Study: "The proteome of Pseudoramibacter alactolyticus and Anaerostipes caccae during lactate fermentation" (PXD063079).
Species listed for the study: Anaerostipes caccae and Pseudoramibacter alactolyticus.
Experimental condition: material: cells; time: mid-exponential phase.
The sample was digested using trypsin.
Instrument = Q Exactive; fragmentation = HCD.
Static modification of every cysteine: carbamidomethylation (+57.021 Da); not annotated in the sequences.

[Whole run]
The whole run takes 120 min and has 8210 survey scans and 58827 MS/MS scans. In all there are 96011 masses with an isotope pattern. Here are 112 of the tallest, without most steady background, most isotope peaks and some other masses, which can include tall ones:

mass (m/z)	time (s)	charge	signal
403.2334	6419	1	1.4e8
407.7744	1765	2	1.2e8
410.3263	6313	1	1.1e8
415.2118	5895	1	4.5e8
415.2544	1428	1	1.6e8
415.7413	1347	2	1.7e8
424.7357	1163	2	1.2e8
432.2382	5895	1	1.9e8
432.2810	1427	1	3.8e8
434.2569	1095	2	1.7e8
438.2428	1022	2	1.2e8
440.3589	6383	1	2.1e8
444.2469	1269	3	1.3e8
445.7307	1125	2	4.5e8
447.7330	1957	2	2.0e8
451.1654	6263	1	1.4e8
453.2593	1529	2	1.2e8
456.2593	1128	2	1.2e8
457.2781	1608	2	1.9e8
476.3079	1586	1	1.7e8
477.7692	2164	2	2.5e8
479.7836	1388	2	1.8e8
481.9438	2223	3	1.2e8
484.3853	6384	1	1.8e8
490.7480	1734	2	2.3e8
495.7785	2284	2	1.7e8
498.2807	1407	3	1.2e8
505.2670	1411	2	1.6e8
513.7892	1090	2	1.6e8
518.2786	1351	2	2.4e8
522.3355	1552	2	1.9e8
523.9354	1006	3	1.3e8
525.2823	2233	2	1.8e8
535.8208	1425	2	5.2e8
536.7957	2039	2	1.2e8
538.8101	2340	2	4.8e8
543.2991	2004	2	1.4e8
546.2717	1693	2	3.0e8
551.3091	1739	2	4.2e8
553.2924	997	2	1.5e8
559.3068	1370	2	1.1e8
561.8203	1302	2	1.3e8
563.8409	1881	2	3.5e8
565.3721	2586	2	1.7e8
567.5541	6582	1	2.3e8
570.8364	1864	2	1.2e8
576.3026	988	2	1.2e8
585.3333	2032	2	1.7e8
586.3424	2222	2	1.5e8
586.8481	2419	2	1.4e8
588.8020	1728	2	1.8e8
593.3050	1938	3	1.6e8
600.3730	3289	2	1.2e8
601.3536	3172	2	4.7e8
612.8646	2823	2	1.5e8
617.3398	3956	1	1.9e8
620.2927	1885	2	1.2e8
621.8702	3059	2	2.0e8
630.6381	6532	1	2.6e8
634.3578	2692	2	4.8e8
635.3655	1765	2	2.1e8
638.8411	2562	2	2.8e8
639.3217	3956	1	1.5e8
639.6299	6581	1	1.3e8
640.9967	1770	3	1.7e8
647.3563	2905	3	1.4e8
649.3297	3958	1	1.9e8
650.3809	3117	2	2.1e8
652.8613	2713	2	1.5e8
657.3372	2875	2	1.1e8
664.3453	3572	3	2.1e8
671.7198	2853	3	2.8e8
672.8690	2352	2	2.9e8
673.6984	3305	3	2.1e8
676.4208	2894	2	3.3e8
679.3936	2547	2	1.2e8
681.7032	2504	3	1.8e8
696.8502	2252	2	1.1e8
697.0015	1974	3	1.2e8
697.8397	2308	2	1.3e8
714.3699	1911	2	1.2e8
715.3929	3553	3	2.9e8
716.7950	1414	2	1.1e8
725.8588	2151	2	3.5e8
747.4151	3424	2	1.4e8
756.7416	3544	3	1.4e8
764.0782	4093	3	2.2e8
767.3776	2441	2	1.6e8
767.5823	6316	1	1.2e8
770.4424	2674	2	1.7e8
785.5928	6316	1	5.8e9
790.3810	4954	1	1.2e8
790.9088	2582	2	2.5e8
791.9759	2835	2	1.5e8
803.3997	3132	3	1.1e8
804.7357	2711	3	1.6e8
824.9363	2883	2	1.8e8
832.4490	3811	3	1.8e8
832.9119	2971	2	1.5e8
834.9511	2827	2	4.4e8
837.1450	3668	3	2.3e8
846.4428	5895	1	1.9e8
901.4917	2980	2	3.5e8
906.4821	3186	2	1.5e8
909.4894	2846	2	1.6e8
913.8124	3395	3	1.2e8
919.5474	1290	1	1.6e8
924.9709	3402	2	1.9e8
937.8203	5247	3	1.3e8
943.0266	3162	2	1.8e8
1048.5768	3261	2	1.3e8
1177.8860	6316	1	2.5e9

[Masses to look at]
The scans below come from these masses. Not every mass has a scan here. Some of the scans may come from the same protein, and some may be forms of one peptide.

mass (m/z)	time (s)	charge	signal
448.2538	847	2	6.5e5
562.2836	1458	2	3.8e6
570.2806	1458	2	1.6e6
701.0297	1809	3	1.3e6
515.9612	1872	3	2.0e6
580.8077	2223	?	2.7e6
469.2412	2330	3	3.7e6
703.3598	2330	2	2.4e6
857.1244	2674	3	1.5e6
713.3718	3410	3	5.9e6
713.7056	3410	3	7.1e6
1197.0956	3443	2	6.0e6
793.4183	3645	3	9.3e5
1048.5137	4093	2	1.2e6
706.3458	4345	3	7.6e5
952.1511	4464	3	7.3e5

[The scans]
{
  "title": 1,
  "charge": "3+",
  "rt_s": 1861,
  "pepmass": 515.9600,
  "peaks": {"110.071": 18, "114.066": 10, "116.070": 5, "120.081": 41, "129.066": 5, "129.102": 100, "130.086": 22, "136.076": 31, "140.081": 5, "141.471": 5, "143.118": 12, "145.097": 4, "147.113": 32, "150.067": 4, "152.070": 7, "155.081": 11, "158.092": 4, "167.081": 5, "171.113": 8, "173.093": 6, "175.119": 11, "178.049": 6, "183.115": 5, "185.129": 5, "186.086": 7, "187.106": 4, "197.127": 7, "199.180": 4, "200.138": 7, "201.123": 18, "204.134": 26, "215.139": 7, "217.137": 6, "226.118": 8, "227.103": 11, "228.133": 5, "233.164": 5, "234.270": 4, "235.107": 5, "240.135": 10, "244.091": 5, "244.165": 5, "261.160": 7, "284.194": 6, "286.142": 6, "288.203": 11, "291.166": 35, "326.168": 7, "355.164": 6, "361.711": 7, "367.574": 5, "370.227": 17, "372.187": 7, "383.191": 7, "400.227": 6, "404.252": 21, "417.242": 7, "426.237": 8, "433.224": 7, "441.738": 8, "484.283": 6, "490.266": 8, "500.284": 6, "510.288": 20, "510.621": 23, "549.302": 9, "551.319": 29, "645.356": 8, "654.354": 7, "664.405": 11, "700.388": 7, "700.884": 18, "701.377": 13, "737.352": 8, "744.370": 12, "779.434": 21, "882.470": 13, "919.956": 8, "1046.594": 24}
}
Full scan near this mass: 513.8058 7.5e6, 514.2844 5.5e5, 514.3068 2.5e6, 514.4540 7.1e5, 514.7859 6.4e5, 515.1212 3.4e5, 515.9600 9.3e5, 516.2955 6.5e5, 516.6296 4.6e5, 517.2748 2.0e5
Suggested sequence: KQDKPGIDIFISGK - confident, 99%
Protein: SufB/sufD domain protein (ANACAC_00900, B0MBW0, Anaerostipes caccae)
Peak annotations: b2-H2O++ = 120.081, y1-H2O = 129.102, y1-NH3 = 130.086, internal GI-CO = 143.118, y1 = 147.113, internal PG = 155.081, internal GI = 171.113, internal IS-H2O = 183.115, y2-NH3 = 187.106, internal IS = 201.123, y2 = 204.134, internal IF-CO = 233.164, b2-NH3 = 240.135, internal QD = 244.091, internal IF = 261.160, internal GID = 286.142, y3 = 291.166, b3-NH3 = 355.164, b3 = 372.187, internal PGID = 383.191, y4 = 404.252, b8-NH3++ = 433.224, b8++ = 441.738, b4 = 500.284, parent-NH3+++ = 510.288, parent-NH3+++ isotope = 510.621, y5 = 551.319, y12++ = 645.356, b6 = 654.354, y6 = 664.405, b13++ = 700.388, y7 = 779.434, b8 = 882.470, y10 = 1046.594

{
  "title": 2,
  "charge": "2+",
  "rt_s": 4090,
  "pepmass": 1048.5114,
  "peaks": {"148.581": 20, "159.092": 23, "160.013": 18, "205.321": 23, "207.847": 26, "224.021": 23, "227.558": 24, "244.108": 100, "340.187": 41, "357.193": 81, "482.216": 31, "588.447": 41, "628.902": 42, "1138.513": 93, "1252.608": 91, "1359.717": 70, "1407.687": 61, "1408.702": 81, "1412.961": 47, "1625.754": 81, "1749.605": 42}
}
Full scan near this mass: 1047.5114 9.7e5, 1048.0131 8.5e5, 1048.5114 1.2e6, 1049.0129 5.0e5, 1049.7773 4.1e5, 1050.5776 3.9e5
Suggested sequence: WGILGCGVIANEMAQAFEK at M+2 - tentative, 45% / WGILGCGVIAN[Deamidated]EMAQAFEK at M+1 - doubtful, 10% / anything else - tentative, 45%
Either deamidation, or the instrument picked a heavier isotope.
Protein: Oxidoreductase, NAD-binding domain protein (ANACAC_03606, B0MJ01, Anaerostipes caccae), if the peptide is right
Peak annotations, taking the likeliest candidate: Imm-W = 159.092, b2 = 244.108, b3 = 357.193, y10 = 1138.513, b12-H2O = 1252.608, y13 = 1407.687, y13 isotope = 1408.702

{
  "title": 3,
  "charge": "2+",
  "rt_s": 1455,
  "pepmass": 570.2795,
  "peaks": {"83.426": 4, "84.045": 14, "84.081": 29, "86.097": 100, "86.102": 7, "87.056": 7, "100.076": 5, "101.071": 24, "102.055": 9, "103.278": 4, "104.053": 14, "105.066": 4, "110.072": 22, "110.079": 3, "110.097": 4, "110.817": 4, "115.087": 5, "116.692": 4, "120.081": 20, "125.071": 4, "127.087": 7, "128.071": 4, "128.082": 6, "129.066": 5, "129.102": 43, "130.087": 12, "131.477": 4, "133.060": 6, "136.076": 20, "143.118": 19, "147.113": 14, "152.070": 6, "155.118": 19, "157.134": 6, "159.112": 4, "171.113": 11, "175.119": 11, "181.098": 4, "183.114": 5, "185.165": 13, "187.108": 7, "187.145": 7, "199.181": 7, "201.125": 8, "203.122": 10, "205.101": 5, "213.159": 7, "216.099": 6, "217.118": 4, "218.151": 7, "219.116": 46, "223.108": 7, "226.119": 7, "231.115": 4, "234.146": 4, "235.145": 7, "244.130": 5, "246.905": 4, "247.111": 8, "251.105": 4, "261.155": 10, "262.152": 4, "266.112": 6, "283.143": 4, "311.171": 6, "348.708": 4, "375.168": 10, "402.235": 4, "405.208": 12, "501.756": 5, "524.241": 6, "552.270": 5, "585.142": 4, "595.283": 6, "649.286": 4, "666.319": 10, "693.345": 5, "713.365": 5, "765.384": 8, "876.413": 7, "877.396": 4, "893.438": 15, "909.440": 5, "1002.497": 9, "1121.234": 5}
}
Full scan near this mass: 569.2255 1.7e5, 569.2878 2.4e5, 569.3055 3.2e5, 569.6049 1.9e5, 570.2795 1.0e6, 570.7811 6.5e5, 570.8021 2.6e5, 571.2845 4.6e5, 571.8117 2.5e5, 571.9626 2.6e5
Suggested sequence: M[Oxidation]VQVNFGSNK - confident, 99%
Protein: Oxidoreductase, NAD-binding domain protein (ANACAC_03606, B0MJ01, Anaerostipes caccae)
Peak annotations: Imm-Q-NH3 = 84.045, Imm-K-NH3 = 84.081, Imm-N = 87.056, Imm-Q = 101.071, Imm-M = 104.053, Imm-F = 120.081, y1-H2O = 129.102, y1-NH3 = 130.087, y1 = 147.113, b2-CH4SO = 183.114, a2 = 219.116, y2-NH3 = 244.130, b2 = 247.111, y2 = 261.155, b3-CH4SO = 311.171, b3 = 375.168, y4 = 405.208, y5 = 552.270, y6-NH3 = 649.286, y6 = 666.319, y7 = 765.384, y8-NH3 = 876.413, y8 = 893.438

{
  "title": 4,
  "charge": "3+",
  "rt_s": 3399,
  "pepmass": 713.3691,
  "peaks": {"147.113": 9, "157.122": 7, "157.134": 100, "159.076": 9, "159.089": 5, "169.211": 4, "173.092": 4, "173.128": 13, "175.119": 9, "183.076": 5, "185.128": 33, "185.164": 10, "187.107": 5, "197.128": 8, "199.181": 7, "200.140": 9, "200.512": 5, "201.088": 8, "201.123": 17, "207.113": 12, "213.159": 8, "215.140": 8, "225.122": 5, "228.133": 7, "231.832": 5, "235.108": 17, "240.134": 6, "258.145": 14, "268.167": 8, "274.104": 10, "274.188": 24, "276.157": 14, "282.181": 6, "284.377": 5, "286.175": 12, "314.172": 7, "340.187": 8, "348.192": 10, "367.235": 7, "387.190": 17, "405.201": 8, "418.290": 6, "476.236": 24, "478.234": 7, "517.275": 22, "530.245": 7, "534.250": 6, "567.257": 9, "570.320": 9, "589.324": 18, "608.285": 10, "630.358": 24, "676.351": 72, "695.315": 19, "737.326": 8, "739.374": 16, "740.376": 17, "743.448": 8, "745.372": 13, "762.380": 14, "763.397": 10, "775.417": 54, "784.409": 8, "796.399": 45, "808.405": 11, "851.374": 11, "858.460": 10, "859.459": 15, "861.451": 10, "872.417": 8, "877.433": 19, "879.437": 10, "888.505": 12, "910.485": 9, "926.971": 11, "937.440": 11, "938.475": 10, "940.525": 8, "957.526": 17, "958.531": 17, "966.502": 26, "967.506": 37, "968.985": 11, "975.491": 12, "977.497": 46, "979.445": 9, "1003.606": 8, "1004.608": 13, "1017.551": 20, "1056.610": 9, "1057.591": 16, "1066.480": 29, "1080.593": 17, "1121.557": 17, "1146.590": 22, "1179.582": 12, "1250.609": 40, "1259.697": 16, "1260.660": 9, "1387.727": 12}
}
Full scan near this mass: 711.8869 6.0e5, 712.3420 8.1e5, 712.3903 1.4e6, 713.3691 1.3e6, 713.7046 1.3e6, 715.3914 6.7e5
Suggested sequence: AITVNDHQLEEIVSLAEEK - confident, 99%
Protein: Oxidoreductase, NAD-binding domain protein (ANACAC_03606, B0MJ01, Anaerostipes caccae)
Peak annotations: y1 = 147.113, a2 = 157.134, internal AE-CO = 173.092, internal TV-CO = 173.128, internal AE-H2O = 183.076, b2 = 185.128, internal IV-CO = 185.164, internal VS = 187.107, internal IT-H2O = 197.128, internal AE = 201.088, internal TV = 201.123, internal IV = 213.159, internal IT = 215.140, y2-H2O = 258.145, b3-H2O = 268.167, y2 = 276.157, b3 = 286.175, internal LAE = 314.172, b4-H2O = 367.235, y3-H2O = 387.190, y3 = 405.201, y4 = 476.236, y5 = 589.324, y6 = 676.351, y7 = 775.417, b16-H2O++ = 858.460, y15++ = 877.433, b8 = 879.437, y8 = 888.505, y16++ = 926.971, y17-NH3++ = 968.985, b9-NH3 = 975.491, y17++ = 977.497, y9 = 1017.551, b10 = 1121.557, y10 = 1146.590, b11 = 1250.609, y11 = 1259.697, y12 = 1387.727

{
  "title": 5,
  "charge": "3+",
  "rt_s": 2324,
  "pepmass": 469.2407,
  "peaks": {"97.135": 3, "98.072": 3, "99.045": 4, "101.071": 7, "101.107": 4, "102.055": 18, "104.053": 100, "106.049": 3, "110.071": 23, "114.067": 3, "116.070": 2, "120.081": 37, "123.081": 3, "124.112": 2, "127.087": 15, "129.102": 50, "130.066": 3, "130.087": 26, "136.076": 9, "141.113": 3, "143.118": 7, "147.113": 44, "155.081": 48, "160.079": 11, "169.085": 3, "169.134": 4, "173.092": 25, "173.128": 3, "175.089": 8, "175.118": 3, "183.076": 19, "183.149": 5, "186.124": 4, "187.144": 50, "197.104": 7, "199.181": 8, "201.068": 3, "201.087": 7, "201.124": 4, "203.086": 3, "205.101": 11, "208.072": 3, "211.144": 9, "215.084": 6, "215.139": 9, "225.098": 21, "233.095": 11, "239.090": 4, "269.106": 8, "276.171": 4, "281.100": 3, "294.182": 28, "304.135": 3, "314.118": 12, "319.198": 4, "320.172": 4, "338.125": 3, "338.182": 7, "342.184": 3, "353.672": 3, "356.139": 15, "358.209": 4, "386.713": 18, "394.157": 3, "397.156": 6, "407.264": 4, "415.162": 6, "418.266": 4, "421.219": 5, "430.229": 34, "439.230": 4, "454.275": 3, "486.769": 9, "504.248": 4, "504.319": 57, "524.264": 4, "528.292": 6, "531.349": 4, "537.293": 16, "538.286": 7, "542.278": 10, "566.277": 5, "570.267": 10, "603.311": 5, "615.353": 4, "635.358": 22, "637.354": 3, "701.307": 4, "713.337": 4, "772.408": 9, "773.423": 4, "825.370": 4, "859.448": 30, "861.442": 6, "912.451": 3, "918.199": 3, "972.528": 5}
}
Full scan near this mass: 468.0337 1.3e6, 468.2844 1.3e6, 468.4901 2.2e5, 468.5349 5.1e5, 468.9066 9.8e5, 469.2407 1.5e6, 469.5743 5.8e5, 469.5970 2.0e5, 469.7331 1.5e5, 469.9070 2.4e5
Suggested sequence: EAMTISHMPLFK at M+1 - confident, 99%
Protein: Oxidoreductase, NAD-binding domain protein (ANACAC_03606, B0MJ01, Anaerostipes caccae)
Peak annotations: Imm-K = 101.107, a1 = 102.055, Imm-M = 104.053, Imm-H = 110.071, Imm-F = 120.081, y1-H2O = 129.102, y1-NH3 = 130.087, y1 = 147.113, a2 = 173.092, internal IS-CO = 173.128, internal AM-CO = 175.089, b2-H2O = 183.076, internal PL-CO = 183.149, internal TI-CO = 187.144, internal SH-CO = 197.104, b2 = 201.087, internal IS = 201.124, internal AM = 203.086, internal MT-CO = 205.101, internal PL = 211.144, internal MT-H2O = 215.084, internal TI = 215.139, internal SH = 225.098, internal MT = 233.095, internal HM = 269.106, y2-H2O = 276.171, y2 = 294.182, a3 = 304.135, b3-H2O = 314.118, internal ISH-H2O = 320.172, internal ISH = 338.182, internal MPL = 342.184, internal SHM = 356.139, internal PLF = 358.209, y6++ = 386.713, y3 = 407.264, b4-H2O = 415.162, y7-H2O++ = 421.219, y7++ = 430.229, internal TISH = 439.230, y8++ = 486.769, y4 = 504.319, y9-H2O++ = 528.292, y9++ = 537.293, y5 = 635.358, y6 = 772.408, y7 = 859.448, y8 = 972.528

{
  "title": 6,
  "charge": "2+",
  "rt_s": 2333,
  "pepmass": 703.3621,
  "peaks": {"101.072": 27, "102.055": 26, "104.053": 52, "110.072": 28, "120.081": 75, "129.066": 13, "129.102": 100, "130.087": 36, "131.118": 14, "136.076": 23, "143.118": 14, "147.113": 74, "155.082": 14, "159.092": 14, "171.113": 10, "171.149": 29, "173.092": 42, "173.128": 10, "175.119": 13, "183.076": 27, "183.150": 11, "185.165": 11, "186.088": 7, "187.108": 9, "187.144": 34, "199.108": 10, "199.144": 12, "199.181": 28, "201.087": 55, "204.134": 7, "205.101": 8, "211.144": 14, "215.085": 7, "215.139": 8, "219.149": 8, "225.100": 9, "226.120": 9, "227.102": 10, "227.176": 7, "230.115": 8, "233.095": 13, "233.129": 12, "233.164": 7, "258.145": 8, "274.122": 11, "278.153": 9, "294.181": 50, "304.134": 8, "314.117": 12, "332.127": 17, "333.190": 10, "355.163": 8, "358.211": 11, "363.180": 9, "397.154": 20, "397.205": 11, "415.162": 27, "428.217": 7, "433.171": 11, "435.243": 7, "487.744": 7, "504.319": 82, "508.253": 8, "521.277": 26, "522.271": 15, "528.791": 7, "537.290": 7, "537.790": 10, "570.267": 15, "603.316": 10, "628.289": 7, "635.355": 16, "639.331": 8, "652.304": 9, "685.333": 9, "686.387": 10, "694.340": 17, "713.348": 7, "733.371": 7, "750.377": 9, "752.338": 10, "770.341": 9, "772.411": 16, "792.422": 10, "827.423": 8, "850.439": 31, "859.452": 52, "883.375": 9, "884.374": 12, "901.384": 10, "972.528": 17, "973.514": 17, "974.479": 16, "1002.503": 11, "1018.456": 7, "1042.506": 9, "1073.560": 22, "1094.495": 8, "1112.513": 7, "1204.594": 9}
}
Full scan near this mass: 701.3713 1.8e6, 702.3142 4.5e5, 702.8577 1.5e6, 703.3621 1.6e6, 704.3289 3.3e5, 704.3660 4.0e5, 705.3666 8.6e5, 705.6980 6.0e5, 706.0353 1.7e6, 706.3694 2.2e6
Suggested sequence: EAMTISHMPLFK at M+1 - fairly confident, 90%
Protein: Oxidoreductase, NAD-binding domain protein (ANACAC_03606, B0MJ01, Anaerostipes caccae)
Peak annotations: a1 = 102.055, Imm-M = 104.053, Imm-H = 110.072, Imm-F = 120.081, y1-H2O = 129.102, y1-NH3 = 130.087, y1 = 147.113, a2 = 173.092, b2-H2O = 183.076, internal PL-CO = 183.150, internal TI-CO = 187.144, b2 = 201.087, internal MT-CO = 205.101, internal PL = 211.144, internal MT-H2O = 215.085, internal TI = 215.139, internal MT = 233.095, y2 = 294.181, a3 = 304.134, b3-H2O = 314.117, b3 = 332.127, internal PLF = 358.211, b4-H2O = 415.162, b4 = 433.171, y4 = 504.319, y9-NH3++ = 528.791, y9++ = 537.290, y9++ isotope = 537.790, y5 = 635.355, parent-NH3++ = 694.340, b7-H2O = 752.338, b7 = 770.341, y6 = 772.411, y7 = 859.452, b8-H2O = 883.375, b8-H2O isotope = 884.374, b8 = 901.384, y8 = 972.528, y9 = 1073.560, y10 = 1204.594

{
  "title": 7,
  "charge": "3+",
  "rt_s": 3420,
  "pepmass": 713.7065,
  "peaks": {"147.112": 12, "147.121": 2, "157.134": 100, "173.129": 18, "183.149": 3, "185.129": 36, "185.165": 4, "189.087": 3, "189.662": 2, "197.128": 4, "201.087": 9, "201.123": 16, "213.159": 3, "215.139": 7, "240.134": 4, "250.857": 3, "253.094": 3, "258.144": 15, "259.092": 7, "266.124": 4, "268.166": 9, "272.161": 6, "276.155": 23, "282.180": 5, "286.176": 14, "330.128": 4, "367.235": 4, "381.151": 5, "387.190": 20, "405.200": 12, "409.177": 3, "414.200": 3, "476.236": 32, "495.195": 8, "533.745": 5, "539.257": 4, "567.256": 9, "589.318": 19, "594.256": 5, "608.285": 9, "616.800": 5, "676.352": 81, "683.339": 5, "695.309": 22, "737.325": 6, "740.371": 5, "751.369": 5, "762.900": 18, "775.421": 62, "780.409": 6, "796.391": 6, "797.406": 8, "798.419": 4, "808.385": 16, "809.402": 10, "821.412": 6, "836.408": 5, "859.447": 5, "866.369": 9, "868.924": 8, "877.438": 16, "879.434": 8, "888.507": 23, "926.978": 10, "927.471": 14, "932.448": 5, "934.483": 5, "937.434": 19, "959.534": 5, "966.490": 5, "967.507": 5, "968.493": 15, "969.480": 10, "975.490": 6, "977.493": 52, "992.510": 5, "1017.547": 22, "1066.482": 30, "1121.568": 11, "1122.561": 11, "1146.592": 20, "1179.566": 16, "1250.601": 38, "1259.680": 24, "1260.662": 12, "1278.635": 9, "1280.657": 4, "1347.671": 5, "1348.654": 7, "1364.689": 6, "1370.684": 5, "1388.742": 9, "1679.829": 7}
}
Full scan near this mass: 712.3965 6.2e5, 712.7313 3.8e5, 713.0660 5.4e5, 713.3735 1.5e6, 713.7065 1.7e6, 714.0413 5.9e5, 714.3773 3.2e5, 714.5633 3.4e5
Suggested sequence: AITVNDHQLEEIVSLAEEK at M+1 - confident, 99%
Protein: Oxidoreductase, NAD-binding domain protein (ANACAC_03606, B0MJ01, Anaerostipes caccae)
Peak annotations: y1 = 147.112, a2 = 157.134, internal TV-CO = 173.129, b2 = 185.129, internal IV-CO = 185.165, internal IT-H2O = 197.128, internal AE = 201.087, internal TV = 201.123, internal IV = 213.159, internal IT = 215.139, internal DH = 253.094, y2-H2O = 258.144, internal EE = 259.092, internal HQ = 266.124, b3-H2O = 268.166, internal SLA = 272.161, y2 = 276.155, b3 = 286.176, internal AEE = 330.128, b4-H2O = 367.235, internal DHQ = 381.151, y3-H2O = 387.190, y3 = 405.200, y4 = 476.236, internal NDHQ = 495.195, y5 = 589.318, b11-H2O++ = 616.800, y6 = 676.352, b7 = 751.369, y13++ = 762.900, y7 = 775.421, y15-NH3++ = 868.924, y15++ = 877.438, b8 = 879.434, y8 = 888.507, y16++ = 926.978, y16++ isotope = 927.471, y17-H2O++ = 968.493, b9-NH3 = 975.490, y17++ = 977.493, b9 = 992.510, y9 = 1017.547, b10 = 1121.568, y10 = 1146.592, b11 = 1250.601, y11 = 1259.680

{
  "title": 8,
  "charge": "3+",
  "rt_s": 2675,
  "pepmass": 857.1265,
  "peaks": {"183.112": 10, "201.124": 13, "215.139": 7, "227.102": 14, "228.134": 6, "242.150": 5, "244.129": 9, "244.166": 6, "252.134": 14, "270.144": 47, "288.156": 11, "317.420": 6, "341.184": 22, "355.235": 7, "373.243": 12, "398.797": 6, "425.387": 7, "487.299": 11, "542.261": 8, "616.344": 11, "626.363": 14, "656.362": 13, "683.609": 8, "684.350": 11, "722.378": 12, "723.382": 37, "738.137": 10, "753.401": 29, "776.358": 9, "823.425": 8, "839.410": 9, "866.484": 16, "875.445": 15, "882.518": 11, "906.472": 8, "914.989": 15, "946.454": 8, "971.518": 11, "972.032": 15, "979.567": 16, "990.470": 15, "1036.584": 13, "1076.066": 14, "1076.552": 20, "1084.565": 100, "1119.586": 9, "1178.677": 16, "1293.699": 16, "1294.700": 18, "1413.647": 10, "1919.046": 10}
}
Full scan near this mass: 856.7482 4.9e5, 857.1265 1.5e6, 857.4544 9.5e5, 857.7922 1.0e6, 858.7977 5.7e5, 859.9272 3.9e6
Suggested sequence: ISSIPEINANHVDAQIIHEAAIGR at M+1 - confident, 99%
Protein: SufB/sufD domain protein (ANACAC_00900, B0MBW0, Anaerostipes caccae)
Peak annotations: b2-H2O = 183.112, b2 = 201.124, internal PE = 227.102, internal IN = 228.134, internal QI = 242.150, b3-H2O = 270.144, b3 = 288.156, internal QII = 355.235, y5 = 487.299, y6 = 616.344, y7 = 753.401, y8 = 866.484, y18++ = 971.518, y9 = 979.567, y20++ = 1084.565, y12 = 1293.699, y12 isotope = 1294.700

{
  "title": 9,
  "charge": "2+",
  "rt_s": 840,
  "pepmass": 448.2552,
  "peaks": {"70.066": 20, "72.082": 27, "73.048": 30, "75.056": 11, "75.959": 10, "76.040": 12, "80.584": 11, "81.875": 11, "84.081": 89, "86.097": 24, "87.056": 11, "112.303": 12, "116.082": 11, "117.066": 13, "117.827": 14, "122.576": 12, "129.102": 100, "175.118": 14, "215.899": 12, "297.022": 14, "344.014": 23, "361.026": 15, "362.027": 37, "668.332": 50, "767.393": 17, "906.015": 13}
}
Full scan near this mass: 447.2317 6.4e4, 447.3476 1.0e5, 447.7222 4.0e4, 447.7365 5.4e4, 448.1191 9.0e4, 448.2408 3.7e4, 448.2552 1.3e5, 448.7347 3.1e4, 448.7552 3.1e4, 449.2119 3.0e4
Suggested sequence: KVYGVSSR - fairly confident, 90%
Protein: Oxidoreductase, NAD-binding domain protein (ANACAC_03606, B0MJ01, Anaerostipes caccae)
Peak annotations: Imm-V = 72.082, Imm-K-NH3 = 84.081, y1 = 175.118, y6 = 668.332, y7 = 767.393

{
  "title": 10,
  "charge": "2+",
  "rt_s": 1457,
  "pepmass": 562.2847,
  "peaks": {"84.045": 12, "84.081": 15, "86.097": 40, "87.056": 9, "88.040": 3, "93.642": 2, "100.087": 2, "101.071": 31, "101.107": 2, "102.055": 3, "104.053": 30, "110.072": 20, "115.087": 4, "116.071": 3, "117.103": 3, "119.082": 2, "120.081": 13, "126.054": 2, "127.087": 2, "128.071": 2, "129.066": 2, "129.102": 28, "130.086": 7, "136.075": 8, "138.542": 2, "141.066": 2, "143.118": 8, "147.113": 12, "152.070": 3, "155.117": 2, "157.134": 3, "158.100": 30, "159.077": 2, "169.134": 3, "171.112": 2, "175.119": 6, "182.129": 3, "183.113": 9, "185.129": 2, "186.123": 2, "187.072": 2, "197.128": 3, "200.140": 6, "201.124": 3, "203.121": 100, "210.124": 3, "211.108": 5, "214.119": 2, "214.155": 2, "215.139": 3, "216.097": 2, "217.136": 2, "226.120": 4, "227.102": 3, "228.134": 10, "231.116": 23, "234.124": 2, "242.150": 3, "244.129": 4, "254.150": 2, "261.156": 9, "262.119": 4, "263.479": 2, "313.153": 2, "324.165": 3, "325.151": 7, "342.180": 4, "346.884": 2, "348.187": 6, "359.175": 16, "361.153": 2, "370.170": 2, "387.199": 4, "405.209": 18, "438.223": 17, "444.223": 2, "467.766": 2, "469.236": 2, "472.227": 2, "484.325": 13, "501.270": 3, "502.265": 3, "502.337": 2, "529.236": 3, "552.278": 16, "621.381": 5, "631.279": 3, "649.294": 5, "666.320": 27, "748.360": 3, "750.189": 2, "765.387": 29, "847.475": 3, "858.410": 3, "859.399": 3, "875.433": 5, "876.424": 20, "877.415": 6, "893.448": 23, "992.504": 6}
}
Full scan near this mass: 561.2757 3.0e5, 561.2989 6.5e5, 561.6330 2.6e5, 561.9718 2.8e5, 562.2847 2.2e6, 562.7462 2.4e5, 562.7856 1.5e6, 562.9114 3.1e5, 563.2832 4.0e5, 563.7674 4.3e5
Compared with scan 3, this peptide measures about 15.99 Da lighter. The peaks in common include scan 3's y1, y2, y4, y5, y6, y7 and y8. Moved by the same mass: scan 3's b2 to 231.116, b3 to 359.175.
Suggested sequence: MVQVNFGSNK - confident, 99%
Protein: Oxidoreductase, NAD-binding domain protein (ANACAC_03606, B0MJ01, Anaerostipes caccae)
Peak annotations: Imm-Q-NH3 = 84.045, Imm-K-NH3 = 84.081, Imm-N = 87.056, Imm-Q = 101.071, Imm-K = 101.107, Imm-M = 104.053, Imm-F = 120.081, y1-H2O = 129.102, y1-NH3 = 130.086, y1 = 147.113, internal VN-CO = 186.123, internal VQ-CO = 200.140, a2 = 203.121, internal VN = 214.119, internal VQ = 228.134, b2 = 231.116, internal NF-CO = 234.124, y2-NH3 = 244.129, y2 = 261.156, internal NF = 262.119, y6-NH3++ = 325.151, y3 = 348.187, b3 = 359.175, y4-H2O = 387.199, y4 = 405.209, y8-H2O++ = 438.223, y5 = 552.278, y6-NH3 = 649.294, y6 = 666.320, y7-NH3 = 748.360, y7 = 765.387, y8-H2O = 875.433, y8-NH3 = 876.424, y8 = 893.448

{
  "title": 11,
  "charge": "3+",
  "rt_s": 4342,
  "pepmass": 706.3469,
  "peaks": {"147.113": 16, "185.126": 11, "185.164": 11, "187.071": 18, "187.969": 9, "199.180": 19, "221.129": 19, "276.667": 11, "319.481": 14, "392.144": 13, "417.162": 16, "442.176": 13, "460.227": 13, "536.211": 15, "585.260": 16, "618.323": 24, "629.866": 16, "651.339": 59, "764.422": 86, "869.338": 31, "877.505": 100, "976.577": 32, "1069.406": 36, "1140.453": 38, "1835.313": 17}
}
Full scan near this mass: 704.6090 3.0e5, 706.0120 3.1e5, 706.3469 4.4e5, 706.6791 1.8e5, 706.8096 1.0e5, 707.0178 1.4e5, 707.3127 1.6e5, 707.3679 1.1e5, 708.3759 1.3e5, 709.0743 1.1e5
Suggested sequence: TFGM[Oxidation]TGEEAEAVIIEDFLK at M+1 - fairly confident, 90%
Protein: SufB/sufD domain protein (ANACAC_00900, B0MBW0, Anaerostipes caccae)
Peak annotations: y1 = 147.113, internal GE = 187.071, a2 = 221.129, internal EDF = 392.144, internal TGEE = 417.162, y5 = 651.339, y6 = 764.422, b8 = 869.338, y7 = 877.505, y8 = 976.577, b10 = 1069.406, b11 = 1140.453

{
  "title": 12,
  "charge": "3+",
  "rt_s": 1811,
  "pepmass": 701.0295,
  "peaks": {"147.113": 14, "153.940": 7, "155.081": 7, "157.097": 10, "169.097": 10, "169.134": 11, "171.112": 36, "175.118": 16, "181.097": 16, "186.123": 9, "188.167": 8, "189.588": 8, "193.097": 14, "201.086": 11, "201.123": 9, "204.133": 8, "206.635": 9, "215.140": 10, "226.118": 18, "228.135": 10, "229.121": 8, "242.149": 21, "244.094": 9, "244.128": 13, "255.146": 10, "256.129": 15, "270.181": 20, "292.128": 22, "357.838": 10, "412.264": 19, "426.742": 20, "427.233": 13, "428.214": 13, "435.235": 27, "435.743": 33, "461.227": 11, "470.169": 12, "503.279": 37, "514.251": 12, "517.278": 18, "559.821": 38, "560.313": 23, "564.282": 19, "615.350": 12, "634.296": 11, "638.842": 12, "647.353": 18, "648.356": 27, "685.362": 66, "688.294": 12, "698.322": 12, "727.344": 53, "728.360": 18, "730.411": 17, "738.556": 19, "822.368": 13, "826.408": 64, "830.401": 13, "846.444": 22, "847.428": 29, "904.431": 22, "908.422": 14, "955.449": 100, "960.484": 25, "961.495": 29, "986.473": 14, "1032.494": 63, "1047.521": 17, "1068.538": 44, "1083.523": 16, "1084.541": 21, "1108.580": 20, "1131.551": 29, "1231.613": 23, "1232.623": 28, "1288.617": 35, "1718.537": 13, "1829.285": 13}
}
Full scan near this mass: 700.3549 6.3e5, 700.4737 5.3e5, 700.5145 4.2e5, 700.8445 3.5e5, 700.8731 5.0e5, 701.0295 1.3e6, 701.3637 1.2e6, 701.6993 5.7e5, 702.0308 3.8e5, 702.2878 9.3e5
Suggested sequence: RGVVTGDKGYIEVYEYPR - confident, 99%
Protein: Oxidoreductase, NAD-binding domain protein (ANACAC_03606, B0MJ01, Anaerostipes caccae)
Peak annotations: y1 = 175.118, b4++ = 206.635, y2-NH3 = 255.146, b4 = 412.264, b9-H2O++ = 426.742, b9-NH3++ = 427.233, y3 = 435.235, b9++ = 435.743, b10++ = 517.278, y4 = 564.282, b7 = 685.362, y5 = 727.344, y6 = 826.408, y7 = 955.449, y8 = 1068.538, y9 = 1231.613, y9 isotope = 1232.623, y10 = 1288.617

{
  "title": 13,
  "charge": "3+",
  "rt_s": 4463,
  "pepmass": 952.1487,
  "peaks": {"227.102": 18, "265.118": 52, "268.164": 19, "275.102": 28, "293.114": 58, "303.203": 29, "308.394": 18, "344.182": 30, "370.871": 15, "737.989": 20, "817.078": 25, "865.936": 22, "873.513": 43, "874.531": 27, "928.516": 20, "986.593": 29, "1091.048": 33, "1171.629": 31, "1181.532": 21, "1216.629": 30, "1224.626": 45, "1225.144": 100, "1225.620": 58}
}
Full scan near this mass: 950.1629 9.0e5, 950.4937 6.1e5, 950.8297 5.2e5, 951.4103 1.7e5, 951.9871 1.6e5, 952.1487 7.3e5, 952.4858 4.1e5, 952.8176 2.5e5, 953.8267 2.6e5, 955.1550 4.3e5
Suggested sequence: none found

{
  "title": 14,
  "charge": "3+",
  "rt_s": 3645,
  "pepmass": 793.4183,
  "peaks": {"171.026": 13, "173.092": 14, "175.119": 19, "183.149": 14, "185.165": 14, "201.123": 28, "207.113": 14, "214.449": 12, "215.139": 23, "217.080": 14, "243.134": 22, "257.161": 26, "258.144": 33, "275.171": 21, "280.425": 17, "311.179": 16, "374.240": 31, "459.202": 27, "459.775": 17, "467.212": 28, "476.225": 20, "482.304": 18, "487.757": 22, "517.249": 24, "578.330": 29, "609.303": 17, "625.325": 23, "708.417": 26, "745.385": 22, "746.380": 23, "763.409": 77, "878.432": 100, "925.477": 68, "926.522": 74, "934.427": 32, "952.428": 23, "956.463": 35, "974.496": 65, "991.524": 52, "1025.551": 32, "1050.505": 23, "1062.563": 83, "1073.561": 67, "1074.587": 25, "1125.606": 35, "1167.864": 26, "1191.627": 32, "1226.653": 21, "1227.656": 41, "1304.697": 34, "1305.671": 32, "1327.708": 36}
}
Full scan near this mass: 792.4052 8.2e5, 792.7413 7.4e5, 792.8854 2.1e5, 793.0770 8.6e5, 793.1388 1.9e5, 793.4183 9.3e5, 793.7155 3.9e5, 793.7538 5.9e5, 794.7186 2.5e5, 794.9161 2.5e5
Suggested sequence: M[Oxidation]KLDQITAGVLEAIDGQGFVQK at M+1 - fairly confident, 90%
Protein: SufB/sufD domain protein (ANACAC_00900, B0MBW0, Anaerostipes caccae)
Peak annotations: internal TA = 173.092, internal IT = 215.139, internal LE = 243.134, y2-H2O = 257.161, y2-NH3 = 258.144, y2 = 275.171, y3 = 374.240, b9++ = 487.757, y5 = 578.330, b6 = 745.385, y7-NH3 = 746.380, y7 = 763.409, y8 = 878.432, b9 = 974.496, y9 = 991.524, y10 = 1062.563, b10 = 1073.561, y12 = 1304.697

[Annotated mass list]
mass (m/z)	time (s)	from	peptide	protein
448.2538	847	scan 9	KVYGVSSR	Oxidoreductase, NAD-binding domain protein (B0MJ01)
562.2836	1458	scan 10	MVQVNFGSNK	Oxidoreductase, NAD-binding domain protein (B0MJ01)
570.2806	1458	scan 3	M[Oxidation]VQVNFGSNK	Oxidoreductase, NAD-binding domain protein (B0MJ01)
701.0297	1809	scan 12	RGVVTGDKGYIEVYEYPR	Oxidoreductase, NAD-binding domain protein (B0MJ01)
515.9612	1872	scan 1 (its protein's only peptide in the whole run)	KQDKPGIDIFISGK	SufB/sufD domain protein (B0MBW0) (rests on one peptide)
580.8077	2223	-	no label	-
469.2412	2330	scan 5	EAMTISHMPLFK at M+1	Oxidoreductase, NAD-binding domain protein (B0MJ01)
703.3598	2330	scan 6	EAMTISHMPLFK at M+1	Oxidoreductase, NAD-binding domain protein (B0MJ01)
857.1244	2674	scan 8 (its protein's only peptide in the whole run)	ISSIPEINANHVDAQIIHEAAIGR at M+1	SufB/sufD domain protein (B0MBW0) (rests on one peptide)
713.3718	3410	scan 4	AITVNDHQLEEIVSLAEEK	Oxidoreductase, NAD-binding domain protein (B0MJ01)
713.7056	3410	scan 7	AITVNDHQLEEIVSLAEEK at M+1	Oxidoreductase, NAD-binding domain protein (B0MJ01)
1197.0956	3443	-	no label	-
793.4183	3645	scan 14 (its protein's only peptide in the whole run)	M[Oxidation]KLDQITAGVLEAIDGQGFVQK at M+1	SufB/sufD domain protein (B0MBW0) (rests on one peptide)
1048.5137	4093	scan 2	WGILGCGVIANEMAQAFEK at M+2 (only a guess)	Oxidoreductase, NAD-binding domain protein (B0MJ01), if the peptide is right
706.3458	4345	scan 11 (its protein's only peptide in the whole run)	TFGM[Oxidation]TGEEAEAVIIEDFLK at M+1	SufB/sufD domain protein (B0MBW0) (rests on one peptide)
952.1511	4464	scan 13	no label	-

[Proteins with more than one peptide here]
- Scans 1, 8, 11 and 14: 4 peptides of SufB/sufD domain protein (ANACAC_00900, B0MBW0, Anaerostipes caccae). These scans cover residues 1-22, 47-60, 255-278 and 289-307 of its 307 residues.
- Scans 3, 4, 5, 6, 7, 9, 10 and 12: 5 peptides of Oxidoreductase, NAD-binding domain protein (ANACAC_03606, B0MJ01, Anaerostipes caccae). These scans cover residues 28-35, 96-114, 120-131, 147-156 and 236-253 of its 323 residues. Scan 2 may belong here too.